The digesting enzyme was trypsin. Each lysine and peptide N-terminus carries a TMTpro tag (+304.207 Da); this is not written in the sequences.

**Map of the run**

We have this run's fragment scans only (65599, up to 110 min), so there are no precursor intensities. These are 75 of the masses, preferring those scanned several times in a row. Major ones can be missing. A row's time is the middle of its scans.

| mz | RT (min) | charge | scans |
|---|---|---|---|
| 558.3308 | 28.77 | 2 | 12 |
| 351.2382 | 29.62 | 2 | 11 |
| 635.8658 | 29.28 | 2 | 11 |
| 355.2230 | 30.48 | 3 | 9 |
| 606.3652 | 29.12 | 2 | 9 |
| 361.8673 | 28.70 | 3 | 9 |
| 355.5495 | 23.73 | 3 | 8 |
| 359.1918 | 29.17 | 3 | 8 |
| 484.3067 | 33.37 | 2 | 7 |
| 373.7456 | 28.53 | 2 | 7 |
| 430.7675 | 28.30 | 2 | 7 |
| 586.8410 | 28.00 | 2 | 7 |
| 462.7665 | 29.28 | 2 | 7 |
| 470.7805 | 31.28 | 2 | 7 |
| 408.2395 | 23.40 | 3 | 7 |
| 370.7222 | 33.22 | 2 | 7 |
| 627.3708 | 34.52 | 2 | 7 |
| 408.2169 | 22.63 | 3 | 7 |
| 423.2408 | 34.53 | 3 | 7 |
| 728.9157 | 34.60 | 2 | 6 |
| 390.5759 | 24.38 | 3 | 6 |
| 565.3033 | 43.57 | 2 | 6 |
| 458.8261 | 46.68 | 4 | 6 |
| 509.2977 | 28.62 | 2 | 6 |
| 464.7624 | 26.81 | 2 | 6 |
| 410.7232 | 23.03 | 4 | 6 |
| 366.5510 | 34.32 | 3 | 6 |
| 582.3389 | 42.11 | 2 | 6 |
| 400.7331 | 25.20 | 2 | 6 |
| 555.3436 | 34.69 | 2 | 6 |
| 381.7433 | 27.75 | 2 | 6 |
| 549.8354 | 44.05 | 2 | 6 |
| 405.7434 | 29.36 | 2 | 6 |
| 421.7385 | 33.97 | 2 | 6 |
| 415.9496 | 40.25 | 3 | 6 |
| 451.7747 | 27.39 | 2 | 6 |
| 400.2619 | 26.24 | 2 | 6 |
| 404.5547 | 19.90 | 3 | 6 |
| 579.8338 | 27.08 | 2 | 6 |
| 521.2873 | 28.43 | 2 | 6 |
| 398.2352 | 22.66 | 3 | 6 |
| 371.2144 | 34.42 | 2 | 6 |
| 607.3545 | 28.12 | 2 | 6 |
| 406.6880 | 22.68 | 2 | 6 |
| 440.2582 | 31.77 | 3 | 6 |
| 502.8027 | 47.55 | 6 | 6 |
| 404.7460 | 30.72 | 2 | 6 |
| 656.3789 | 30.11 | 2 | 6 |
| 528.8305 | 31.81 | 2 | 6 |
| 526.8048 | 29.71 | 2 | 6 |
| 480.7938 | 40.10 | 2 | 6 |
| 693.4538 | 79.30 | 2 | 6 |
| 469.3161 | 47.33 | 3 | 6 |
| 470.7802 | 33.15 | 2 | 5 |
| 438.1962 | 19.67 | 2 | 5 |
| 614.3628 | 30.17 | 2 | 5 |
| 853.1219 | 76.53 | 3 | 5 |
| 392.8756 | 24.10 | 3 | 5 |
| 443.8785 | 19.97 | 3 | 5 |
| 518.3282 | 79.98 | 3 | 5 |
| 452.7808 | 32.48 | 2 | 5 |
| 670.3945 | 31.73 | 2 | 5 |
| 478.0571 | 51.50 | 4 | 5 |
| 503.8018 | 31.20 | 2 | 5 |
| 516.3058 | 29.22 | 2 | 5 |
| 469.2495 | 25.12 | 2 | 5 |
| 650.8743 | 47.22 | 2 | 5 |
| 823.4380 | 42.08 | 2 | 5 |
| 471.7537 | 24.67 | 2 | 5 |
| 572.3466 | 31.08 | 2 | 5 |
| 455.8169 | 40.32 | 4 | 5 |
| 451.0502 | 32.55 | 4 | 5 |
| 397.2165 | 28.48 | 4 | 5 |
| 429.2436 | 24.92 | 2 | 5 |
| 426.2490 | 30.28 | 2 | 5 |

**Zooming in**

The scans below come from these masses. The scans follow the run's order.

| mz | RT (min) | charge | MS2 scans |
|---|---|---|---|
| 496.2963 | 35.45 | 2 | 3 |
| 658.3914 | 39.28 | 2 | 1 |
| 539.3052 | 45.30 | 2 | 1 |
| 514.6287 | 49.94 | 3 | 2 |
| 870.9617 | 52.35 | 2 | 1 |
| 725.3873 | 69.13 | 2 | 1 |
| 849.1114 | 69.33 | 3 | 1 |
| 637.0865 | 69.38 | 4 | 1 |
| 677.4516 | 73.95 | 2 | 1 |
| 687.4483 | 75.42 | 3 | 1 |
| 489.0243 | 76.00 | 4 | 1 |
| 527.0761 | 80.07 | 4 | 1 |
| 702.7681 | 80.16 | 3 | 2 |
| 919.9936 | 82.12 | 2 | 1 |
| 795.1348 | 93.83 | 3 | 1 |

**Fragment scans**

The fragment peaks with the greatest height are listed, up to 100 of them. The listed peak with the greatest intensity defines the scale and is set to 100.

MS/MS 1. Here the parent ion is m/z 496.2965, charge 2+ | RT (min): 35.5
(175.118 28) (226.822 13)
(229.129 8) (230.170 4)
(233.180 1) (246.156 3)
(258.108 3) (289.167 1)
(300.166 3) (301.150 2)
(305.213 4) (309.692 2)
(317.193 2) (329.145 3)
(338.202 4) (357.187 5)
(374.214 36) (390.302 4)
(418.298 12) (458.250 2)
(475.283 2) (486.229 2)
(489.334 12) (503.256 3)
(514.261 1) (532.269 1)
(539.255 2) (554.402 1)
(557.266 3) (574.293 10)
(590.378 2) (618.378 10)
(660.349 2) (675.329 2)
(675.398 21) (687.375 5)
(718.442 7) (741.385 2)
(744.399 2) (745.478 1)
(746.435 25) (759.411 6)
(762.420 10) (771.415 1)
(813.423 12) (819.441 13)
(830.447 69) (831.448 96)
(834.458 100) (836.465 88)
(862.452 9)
Possible peptides:
1) LAEGAAR	0.99
Assigned peaks: [(374.214, "y4"), (175.118, "y1"), (746.435, "b5"), (675.398, "b4"), (418.298, "b1"), (489.334, "b2"), (618.378, "b3"), (574.293, "y6"), (229.129, "y2-NH3"), (718.442, "a5"), (357.187, "y4-NH3"), (305.213, "cleaved tag"), (390.302, "a1"), (246.156, "y2"), (258.108, "internal-AEG"), (557.266, "y6-NH3"), (503.256, "y5"), (329.145, "internal-AEGA"), (300.166, "y3-NH3"), (486.229, "y5-NH3"), (317.193, "y3"), (590.378, "a3")]

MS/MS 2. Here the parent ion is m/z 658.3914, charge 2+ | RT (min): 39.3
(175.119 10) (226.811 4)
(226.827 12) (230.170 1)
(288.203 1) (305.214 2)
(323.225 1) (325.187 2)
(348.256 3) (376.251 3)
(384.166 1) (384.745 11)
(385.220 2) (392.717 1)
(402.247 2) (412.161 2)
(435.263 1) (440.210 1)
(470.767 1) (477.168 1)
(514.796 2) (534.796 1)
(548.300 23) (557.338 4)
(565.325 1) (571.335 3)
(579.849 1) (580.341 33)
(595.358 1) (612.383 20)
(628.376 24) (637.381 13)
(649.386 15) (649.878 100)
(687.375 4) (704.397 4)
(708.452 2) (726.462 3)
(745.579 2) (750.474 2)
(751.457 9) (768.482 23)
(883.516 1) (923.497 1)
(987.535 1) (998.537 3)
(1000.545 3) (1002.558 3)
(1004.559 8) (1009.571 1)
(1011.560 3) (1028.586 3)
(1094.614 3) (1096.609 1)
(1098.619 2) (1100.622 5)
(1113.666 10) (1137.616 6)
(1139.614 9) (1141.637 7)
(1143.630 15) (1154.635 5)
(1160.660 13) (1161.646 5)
Possible peptides:
1) AGDRPINLR	0.99
Assigned peaks: [(649.878, "precursor-NH3^2"), (768.482, "y6"), (548.300, "b3"), (612.383, "y5"), (649.386, "precursor-H2O^2"), (384.745, "y6^2"), (175.119, "y1"), (751.457, "y6-NH3"), (704.397, "b4"), (687.375, "b4-NH3"), (376.251, "b1"), (348.256, "a1"), (571.335, "b8^2"), (1028.586, "b7"), (1011.560, "b7-NH3"), (385.220, "y3-NH3"), (514.796, "b7^2"), (402.247, "y3"), (305.214, "cleaved tag"), (325.187, "internal-PIN"), (595.358, "y5-NH3"), (923.497, "y8-NH3"), (288.203, "y2"), (883.516, "y7"), (392.717, "b5-NH3^2"), (470.767, "y8^2")]

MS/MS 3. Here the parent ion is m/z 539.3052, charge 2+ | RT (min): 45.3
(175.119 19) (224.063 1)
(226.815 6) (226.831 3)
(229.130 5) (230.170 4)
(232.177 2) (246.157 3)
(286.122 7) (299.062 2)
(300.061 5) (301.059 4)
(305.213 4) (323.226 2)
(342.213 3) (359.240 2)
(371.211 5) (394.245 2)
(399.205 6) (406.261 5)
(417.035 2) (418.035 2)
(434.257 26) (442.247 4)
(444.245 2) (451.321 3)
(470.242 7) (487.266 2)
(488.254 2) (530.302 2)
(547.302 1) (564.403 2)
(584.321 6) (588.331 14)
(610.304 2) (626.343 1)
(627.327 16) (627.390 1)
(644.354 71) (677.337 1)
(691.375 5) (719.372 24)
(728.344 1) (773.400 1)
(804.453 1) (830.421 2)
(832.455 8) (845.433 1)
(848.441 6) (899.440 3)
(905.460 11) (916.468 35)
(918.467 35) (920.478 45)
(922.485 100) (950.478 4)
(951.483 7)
Possible peptides:
1) EPGMLAR	0.99
Assigned peaks: [(644.354, "y6"), (434.257, "b1"), (719.372, "b4"), (175.119, "y1"), (627.327, "y6-NH3"), (588.331, "b3"), (832.455, "b5"), (286.122, "internal-PGM"), (470.242, "internal-PGMLA"), (399.205, "internal-PGML"), (691.375, "a4"), (229.130, "y2-NH3"), (406.261, "a1"), (305.213, "cleaved tag"), (342.213, "y3-NH3"), (246.157, "y2"), (359.240, "y3"), (530.302, "precursor-H2O^2"), (547.302, "y5")]

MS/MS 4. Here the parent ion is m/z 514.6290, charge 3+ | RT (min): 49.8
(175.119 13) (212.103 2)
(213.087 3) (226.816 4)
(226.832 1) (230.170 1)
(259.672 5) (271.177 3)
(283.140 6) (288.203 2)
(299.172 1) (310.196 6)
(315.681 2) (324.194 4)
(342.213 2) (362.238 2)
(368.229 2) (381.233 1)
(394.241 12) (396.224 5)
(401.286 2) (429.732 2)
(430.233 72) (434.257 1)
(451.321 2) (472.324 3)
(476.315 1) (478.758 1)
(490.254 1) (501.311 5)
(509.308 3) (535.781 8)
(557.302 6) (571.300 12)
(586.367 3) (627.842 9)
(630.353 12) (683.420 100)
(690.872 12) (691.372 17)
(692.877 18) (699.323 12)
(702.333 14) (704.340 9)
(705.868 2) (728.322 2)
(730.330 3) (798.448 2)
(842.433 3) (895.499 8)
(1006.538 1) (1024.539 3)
Possible peptides:
1) GREPDPNALLR	0.99
Assigned peaks: [(683.420, "y6"), (430.233, "b5^2"), (175.119, "y1"), (571.300, "b8^2"), (630.353, "b3-NH3"), (627.842, "b9^2"), (535.781, "b7^2"), (895.499, "y8"), (283.140, "internal-PNA"), (501.311, "b2-NH3"), (259.672, "b2^2"), (396.224, "internal-PNAL"), (324.194, "b3^2"), (509.308, "internal-PNALL"), (472.324, "y4"), (213.087, "internal-PD"), (586.367, "y5"), (842.433, "b5-NH3"), (271.177, "y2-NH3"), (1024.539, "y9"), (212.103, "internal-PN"), (342.213, "y6^2"), (288.203, "y2"), (362.238, "b1"), (401.286, "y3"), (798.448, "y7"), (315.681, "b3-NH3^2"), (478.758, "b6^2"), (1006.538, "y9-H2O"), (299.172, "y8^3")]

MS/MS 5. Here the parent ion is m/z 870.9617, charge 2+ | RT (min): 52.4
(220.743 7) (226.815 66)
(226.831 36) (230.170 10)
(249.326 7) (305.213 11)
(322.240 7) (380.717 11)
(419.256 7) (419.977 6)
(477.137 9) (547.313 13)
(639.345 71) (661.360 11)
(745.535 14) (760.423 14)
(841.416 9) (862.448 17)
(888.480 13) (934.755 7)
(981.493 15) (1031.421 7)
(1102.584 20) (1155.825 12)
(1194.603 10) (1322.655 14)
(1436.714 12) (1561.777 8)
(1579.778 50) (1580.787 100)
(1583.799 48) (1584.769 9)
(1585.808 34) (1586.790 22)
Possible peptides:
1) NQNVQVDLYTSR	0.99
Assigned peaks: [(639.345, "y5"), (1102.584, "b7"), (862.448, "precursor-NH3^2"), (981.493, "y8"), (1322.655, "y11"), (760.423, "b4"), (547.313, "b2"), (888.480, "b5"), (305.213, "cleaved tag"), (661.360, "b3"), (1194.603, "y10"), (419.256, "b1")]

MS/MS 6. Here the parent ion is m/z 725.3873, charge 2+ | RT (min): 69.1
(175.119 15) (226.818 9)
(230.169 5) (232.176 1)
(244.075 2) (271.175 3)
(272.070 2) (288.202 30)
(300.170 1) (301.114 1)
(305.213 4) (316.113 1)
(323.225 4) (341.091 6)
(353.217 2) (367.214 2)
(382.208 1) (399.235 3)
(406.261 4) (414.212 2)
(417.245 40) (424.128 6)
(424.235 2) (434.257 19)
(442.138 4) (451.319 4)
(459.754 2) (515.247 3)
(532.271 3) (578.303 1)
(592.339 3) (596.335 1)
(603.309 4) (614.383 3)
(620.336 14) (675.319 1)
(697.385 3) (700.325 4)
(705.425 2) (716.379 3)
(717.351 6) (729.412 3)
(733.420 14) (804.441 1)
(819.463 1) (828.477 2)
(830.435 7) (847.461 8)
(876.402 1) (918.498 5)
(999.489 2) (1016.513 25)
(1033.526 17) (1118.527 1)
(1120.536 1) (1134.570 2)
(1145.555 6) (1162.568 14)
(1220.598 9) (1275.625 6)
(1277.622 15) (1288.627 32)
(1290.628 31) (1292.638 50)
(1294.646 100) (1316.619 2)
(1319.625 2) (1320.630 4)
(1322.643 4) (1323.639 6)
Possible peptides:
1) EWLNADELR	0.99
Assigned peaks: [(417.245, "y3"), (288.202, "y2"), (1016.513, "y8"), (434.257, "b1"), (1033.526, "b6"), (175.119, "y1"), (733.420, "b3"), (1162.568, "b7"), (620.336, "b2"), (847.461, "b4"), (830.435, "y7"), (717.351, "y6"), (918.498, "b5"), (305.213, "cleaved tag"), (603.309, "y5"), (700.325, "y6-NH3"), (406.261, "a1"), (532.271, "y4"), (271.175, "y2-NH3"), (399.235, "y3-H2O"), (716.379, "precursor-H2O^2"), (515.247, "y4-NH3"), (592.339, "a2"), (1134.570, "a7"), (705.425, "a3"), (999.489, "y8-NH3"), (414.212, "internal-WLN"), (301.114, "internal-NAD"), (316.113, "internal-ADE"), (819.463, "a4"), (300.170, "internal-WL")]

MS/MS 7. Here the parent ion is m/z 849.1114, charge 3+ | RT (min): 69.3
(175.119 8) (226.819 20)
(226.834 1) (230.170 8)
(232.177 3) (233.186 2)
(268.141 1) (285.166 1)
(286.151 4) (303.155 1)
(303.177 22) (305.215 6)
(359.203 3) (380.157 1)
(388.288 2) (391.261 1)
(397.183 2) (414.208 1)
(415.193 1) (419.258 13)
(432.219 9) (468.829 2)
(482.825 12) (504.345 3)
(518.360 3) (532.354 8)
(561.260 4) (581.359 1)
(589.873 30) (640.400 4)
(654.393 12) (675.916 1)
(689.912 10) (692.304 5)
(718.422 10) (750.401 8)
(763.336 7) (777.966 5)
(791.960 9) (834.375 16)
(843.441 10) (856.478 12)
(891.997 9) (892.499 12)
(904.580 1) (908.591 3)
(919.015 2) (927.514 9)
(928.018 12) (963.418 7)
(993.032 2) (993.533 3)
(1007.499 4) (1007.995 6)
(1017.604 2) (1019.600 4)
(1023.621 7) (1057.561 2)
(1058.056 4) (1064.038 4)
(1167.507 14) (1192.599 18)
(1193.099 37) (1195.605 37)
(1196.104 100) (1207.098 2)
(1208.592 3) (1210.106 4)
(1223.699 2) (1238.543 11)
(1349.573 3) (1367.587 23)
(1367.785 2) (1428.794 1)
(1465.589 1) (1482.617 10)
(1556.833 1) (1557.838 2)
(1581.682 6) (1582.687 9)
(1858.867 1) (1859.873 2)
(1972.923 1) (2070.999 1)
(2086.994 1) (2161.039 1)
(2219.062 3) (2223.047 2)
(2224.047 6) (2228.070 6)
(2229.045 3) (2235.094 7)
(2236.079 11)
Possible peptides:
1) NIKVDEAGFEAAMEEQR	0.99
Assigned peaks: [(589.873, "b5^2"), (1367.587, "y12"), (303.177, "y2"), (834.375, "y7"), (1167.507, "y10"), (419.258, "b1"), (892.499, "b11^2 iso1"), (928.018, "b12^2 iso1"), (654.393, "b6^2"), (482.825, "b3^2"), (856.478, "b10^2"), (1238.543, "y11"), (843.441, "precursor-NH3^3"), (1482.617, "y13"), (718.422, "b8^2"), (689.912, "b7^2"), (891.997, "b11^2"), (1582.687, "y14 iso1"), (927.514, "b12^2"), (791.960, "b9^2"), (432.219, "y3"), (175.119, "y1"), (532.354, "b4^2"), (763.336, "y6"), (963.418, "y8"), (305.215, "cleaved tag"), (1581.682, "y14"), (1007.995, "y15^2 iso1"), (692.304, "y5"), (561.260, "y4"), (1007.499, "y15^2"), (286.151, "y2-NH3"), (1064.038, "y16^2"), (1058.056, "b14^2 iso1"), (993.533, "b13^2 iso1"), (504.345, "a2"), (1349.573, "y12-H2O"), (1057.561, "b14^2"), (993.032, "b13^2"), (414.208, "y3-H2O"), (1465.589, "y13-NH3"), (581.359, "b5-NH3^2"), (285.166, "y2-H2O"), (391.261, "a1"), (415.193, "y3-NH3")]

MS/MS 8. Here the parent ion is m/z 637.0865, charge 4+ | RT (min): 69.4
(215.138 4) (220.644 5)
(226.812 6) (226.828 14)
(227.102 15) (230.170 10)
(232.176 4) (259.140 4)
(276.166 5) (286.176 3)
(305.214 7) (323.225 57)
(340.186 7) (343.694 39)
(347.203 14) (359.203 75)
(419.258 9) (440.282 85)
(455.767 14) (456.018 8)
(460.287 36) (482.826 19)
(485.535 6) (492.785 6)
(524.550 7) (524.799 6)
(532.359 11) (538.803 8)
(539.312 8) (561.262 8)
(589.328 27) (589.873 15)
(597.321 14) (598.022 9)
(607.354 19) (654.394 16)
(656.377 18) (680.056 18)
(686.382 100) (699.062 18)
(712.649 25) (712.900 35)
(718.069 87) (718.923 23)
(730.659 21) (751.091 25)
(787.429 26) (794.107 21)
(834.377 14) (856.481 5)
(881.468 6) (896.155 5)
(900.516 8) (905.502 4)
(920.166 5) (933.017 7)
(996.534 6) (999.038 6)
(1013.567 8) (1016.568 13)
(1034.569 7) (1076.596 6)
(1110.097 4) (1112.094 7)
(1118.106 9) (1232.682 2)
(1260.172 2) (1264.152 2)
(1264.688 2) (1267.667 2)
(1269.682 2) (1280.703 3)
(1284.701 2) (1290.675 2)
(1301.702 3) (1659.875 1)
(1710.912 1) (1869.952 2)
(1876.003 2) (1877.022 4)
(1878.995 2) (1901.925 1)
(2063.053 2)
The same neutral mass as scan 7, at another charge and at about the same time. Shared peaks include scan 7's b1, b3^2, b4^2, b5^2, b6^2, b10^2, y4 and y7.
Possible peptides:
1) NIKVDEAGFEAAMEEQR	0.90
Assigned peaks: [(482.826, "b3^2"), (654.394, "b6^2"), (589.873, "b5^2"), (834.377, "y7"), (532.359, "b4^2"), (419.258, "b1"), (561.262, "y4"), (305.214, "cleaved tag"), (856.481, "b10^2")]

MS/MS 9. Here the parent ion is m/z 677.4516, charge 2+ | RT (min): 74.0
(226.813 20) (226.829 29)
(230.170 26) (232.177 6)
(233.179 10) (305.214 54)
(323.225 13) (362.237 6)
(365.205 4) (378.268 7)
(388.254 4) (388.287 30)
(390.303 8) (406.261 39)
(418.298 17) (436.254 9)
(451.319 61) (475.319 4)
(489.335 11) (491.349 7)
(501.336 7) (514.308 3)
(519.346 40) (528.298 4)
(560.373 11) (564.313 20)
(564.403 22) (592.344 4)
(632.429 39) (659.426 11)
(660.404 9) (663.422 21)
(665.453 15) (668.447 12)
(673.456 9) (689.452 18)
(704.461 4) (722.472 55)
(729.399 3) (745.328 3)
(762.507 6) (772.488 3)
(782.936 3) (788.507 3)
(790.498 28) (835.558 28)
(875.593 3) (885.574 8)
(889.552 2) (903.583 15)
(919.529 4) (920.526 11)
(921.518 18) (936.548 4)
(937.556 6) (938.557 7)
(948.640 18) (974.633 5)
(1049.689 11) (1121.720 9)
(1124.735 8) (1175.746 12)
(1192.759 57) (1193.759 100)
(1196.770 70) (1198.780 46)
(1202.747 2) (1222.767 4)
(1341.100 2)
Possible peptides:
1) TLLGTLK	0.99
Assigned peaks: [(451.319, "y1"), (722.472, "y4"), (305.214, "cleaved tag"), (519.346, "b2"), (632.429, "b3"), (406.261, "b1"), (835.558, "y5"), (790.498, "b5"), (564.403, "y2"), (689.452, "b4"), (948.640, "y6"), (903.583, "b6"), (665.453, "y3"), (668.447, "precursor-H2O^2"), (885.574, "b6-H2O"), (491.349, "a2"), (378.268, "a1"), (501.336, "b2-H2O"), (762.507, "a5"), (704.461, "y4-H2O"), (875.593, "a6"), (772.488, "b5-H2O")]

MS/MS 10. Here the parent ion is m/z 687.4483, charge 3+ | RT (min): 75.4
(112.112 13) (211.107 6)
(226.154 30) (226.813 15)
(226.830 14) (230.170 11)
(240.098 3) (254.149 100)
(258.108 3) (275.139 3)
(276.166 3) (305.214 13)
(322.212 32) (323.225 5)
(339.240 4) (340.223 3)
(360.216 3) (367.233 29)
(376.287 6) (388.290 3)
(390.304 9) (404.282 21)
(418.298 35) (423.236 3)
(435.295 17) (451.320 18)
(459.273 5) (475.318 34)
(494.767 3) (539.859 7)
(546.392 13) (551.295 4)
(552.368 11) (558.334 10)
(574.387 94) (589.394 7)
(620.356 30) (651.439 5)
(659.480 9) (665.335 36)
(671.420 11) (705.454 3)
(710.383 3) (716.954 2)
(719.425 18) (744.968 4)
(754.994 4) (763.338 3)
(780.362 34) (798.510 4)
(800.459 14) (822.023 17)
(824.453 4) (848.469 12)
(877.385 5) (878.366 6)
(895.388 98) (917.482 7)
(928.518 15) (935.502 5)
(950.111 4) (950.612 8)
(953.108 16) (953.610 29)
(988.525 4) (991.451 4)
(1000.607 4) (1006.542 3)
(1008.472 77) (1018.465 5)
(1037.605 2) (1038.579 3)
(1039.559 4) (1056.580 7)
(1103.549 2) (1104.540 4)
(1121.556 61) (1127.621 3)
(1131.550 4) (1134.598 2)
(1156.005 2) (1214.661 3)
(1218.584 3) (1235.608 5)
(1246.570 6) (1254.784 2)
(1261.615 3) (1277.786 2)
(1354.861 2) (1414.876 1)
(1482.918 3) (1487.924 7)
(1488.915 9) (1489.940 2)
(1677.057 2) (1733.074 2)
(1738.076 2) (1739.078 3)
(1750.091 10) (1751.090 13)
Possible peptides:
1) LPIKTTFVTK	0.90
Assigned peaks: [(418.298, "b1"), (451.320, "y1"), (822.023, "y9^2"), (305.214, "cleaved tag"), (552.368, "y2"), (390.304, "a1"), (651.439, "y3"), (798.510, "y4"), (1000.607, "y6"), (754.994, "b8^2"), (705.454, "b7^2"), (716.954, "y7^2")]
Probably co-isolated: LSDVESAQQEIVNVAR, 3+, precursor 688.04. Ions: y5 558.334, b3 620.356, y6 671.420, b4 719.425, y7 800.459, b5 848.469, y8 928.518, b6 935.502, b7 1006.542, y9 1056.580, y10 1127.621, b8 1134.598

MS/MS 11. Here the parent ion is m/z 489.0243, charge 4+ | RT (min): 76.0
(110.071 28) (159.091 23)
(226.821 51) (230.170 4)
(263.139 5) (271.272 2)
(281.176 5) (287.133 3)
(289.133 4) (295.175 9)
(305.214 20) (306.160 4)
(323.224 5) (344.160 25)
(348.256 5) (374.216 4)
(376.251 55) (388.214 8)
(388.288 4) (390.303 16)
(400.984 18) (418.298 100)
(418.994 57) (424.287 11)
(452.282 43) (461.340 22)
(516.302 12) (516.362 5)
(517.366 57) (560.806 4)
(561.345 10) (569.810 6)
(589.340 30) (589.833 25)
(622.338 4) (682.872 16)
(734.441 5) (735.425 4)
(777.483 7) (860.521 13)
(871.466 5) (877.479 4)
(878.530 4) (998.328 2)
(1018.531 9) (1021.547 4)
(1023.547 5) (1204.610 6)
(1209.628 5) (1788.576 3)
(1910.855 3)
Possible peptides:
1) FHWFFYNKR	0.50
Assigned peaks: [(452.282, "b1"), (589.340, "b2"), (110.071, "immonium H"), (589.833, "y6^2"), (159.091, "immonium W"), (305.214, "cleaved tag"), (682.872, "y7^2"), (516.302, "y5^2"), (424.287, "a1"), (561.345, "a2"), (295.175, "b2^2"), (388.214, "b3^2")]

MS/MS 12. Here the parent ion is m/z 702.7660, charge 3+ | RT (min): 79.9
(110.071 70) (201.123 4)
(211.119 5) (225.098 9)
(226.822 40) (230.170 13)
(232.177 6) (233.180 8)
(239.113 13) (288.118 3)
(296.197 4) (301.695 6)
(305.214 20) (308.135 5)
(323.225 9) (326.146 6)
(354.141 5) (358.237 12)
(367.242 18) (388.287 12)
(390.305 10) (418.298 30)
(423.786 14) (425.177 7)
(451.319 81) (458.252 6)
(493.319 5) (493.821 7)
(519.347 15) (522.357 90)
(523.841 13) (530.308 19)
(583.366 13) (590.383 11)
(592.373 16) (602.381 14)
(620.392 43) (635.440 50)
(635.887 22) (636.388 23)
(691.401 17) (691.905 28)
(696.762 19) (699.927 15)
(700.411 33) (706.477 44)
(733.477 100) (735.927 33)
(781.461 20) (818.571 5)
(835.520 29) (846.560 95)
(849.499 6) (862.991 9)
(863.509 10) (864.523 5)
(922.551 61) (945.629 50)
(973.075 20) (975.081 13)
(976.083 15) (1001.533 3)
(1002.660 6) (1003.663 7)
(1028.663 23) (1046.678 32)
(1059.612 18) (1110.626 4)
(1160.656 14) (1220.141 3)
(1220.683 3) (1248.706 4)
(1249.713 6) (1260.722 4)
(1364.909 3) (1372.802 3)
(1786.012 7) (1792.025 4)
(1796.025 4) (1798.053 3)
Possible peptides:
1) ITTLLVTHSEALAK via the M+1 peak	0.50
2) ITTILVTHSEALAK via the M+1 peak	0.50
Leucine and isoleucine cannot be told apart here.
Assigned peaks, taking the likeliest candidate: [(733.477, "b4"), (846.560, "b5"), (522.357, "y2"), (451.319, "y1"), (110.071, "immonium H"), (922.551, "y6"), (635.440, "y3"), (945.629, "b6"), (706.477, "y4"), (620.392, "b3"), (735.927, "b11^2"), (700.411, "b10^2"), (1046.678, "b7"), (418.298, "b1"), (835.520, "y5"), (691.905, "b10-H2O^2 iso1"), (1028.663, "b7-H2O"), (636.388, "b9^2 iso1"), (635.887, "b9^2"), (305.214, "cleaved tag"), (530.308, "y7^2"), (696.762, "precursor-NH3^3"), (1059.612, "y7"), (691.401, "b10-H2O^2"), (592.373, "b8^2"), (519.347, "b2"), (1160.656, "y8"), (602.381, "b3-H2O"), (239.113, "internal-TH"), (583.366, "b8-H2O^2"), (390.305, "a1"), (225.098, "internal-HS"), (425.177, "internal-HSEA"), (326.146, "internal-THS"), (211.119, "internal-TH-CO"), (354.141, "internal-HSE"), (308.135, "internal-THS-H2O"), (818.571, "a5"), (201.123, "internal-VT"), (1372.802, "y10"), (288.118, "internal-SEA")]

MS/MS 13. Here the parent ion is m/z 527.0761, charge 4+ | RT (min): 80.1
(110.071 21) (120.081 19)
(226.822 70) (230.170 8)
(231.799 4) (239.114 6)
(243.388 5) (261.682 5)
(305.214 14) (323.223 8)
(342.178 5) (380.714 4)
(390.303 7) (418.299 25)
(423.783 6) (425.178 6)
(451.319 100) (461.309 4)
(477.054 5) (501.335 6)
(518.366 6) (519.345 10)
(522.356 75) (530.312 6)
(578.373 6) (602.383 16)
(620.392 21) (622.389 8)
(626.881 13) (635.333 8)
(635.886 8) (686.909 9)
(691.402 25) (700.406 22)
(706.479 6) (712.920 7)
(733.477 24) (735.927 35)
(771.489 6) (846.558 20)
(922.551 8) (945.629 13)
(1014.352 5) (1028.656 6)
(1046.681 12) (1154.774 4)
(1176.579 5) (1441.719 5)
Possible peptides:
1) ITTLLVTHSEALAK	0.65
2) ITTILVTHSEALAK	0.30
Leucine and isoleucine cannot be told apart here.
Assigned peaks, taking the likeliest candidate: [(451.319, "y1"), (522.356, "y2"), (735.927, "b11^2"), (691.402, "b10-H2O^2"), (418.299, "b1"), (733.477, "b4"), (700.406, "b10^2"), (620.392, "b3"), (110.071, "immonium H"), (846.558, "b5"), (602.383, "b3-H2O"), (305.214, "cleaved tag"), (945.629, "b6"), (626.881, "b9-H2O^2"), (1046.681, "b7"), (519.345, "b2"), (686.909, "y10^2"), (922.551, "y6"), (635.886, "b9^2"), (390.303, "a1"), (530.312, "y7^2"), (706.479, "y4"), (239.114, "internal-TH"), (501.335, "b2-H2O"), (425.178, "internal-HSEA"), (261.682, "y2^2")]

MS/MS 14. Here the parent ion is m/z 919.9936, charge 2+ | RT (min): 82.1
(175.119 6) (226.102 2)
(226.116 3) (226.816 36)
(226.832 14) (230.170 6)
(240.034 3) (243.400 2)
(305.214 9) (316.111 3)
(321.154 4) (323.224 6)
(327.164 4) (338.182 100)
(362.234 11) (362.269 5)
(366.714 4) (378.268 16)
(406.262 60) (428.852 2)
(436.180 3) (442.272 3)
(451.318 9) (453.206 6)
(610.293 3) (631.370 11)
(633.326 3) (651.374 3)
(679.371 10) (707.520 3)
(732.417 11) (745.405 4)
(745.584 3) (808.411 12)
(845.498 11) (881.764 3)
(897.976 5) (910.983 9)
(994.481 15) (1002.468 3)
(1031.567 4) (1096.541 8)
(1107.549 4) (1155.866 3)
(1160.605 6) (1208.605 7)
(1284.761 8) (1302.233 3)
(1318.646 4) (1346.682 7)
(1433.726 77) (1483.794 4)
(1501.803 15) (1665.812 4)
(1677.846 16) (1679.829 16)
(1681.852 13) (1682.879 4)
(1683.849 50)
Possible peptides:
1) TPQTIGEELLDYR	0.99
Assigned peaks: [(338.182, "y2"), (1433.726, "y12"), (406.262, "b1"), (378.268, "a1"), (1501.803, "b11"), (994.481, "y8"), (808.411, "y6"), (631.370, "b3"), (732.417, "b4"), (845.498, "b5"), (679.371, "y5"), (305.214, "cleaved tag"), (910.983, "precursor-H2O^2"), (1208.605, "y10"), (175.119, "y1"), (453.206, "y3"), (1160.605, "b8"), (1107.549, "y9"), (1318.646, "y11-H2O"), (1031.567, "b7"), (327.164, "internal-PQT"), (1483.794, "b11-H2O"), (321.154, "y2-NH3"), (316.111, "internal-GEE"), (436.180, "y3-NH3"), (226.116, "internal-PQ")]

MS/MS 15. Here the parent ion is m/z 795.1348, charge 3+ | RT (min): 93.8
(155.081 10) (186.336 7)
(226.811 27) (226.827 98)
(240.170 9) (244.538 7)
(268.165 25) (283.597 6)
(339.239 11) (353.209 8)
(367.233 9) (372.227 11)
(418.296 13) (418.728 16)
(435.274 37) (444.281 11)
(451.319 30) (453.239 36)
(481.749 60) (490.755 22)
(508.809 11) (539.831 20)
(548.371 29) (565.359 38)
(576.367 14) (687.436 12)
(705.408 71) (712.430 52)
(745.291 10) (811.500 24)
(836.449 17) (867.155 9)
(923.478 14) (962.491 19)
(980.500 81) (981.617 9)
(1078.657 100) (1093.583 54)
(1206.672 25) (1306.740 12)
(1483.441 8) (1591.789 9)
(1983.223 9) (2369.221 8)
Possible peptides:
1) SLAEMSGLLVPGLVFNK	0.98
Assigned peaks: [(1078.657, "y7"), (980.500, "b7"), (705.408, "b4"), (1093.583, "b8"), (712.430, "y3"), (565.359, "y2"), (451.319, "y1"), (548.371, "a3"), (1206.672, "b9"), (268.165, "internal-PGL"), (811.500, "y4"), (539.831, "y7^2"), (962.491, "b7-H2O"), (836.449, "b5"), (923.478, "b6"), (576.367, "b3"), (155.081, "internal-PG"), (367.233, "internal-LVPG")]

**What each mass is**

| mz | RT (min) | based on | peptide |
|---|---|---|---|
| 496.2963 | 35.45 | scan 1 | LAEGAAR |
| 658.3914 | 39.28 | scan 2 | AGDRPINLR |
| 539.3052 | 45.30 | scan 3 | EPGMLAR |
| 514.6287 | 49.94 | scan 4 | GREPDPNALLR |
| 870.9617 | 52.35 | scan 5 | NQNVQVDLYTSR |
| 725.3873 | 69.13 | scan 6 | EWLNADELR |
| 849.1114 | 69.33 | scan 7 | NIKVDEAGFEAAMEEQR |
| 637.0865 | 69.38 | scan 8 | NIKVDEAGFEAAMEEQR |
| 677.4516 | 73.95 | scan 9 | TLLGTLK |
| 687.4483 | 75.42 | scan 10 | LPIKTTFVTK |
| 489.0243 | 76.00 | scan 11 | FHWFFYNKR (only a guess) |
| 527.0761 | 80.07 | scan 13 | ITTLLVTHSEALAK (I or L uncertain) |
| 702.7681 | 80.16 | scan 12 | ITTLLVTHSEALAK via the M+1 peak (I or L uncertain) |
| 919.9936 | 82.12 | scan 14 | TPQTIGEELLDYR |
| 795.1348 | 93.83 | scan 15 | SLAEMSGLLVPGLVFNK |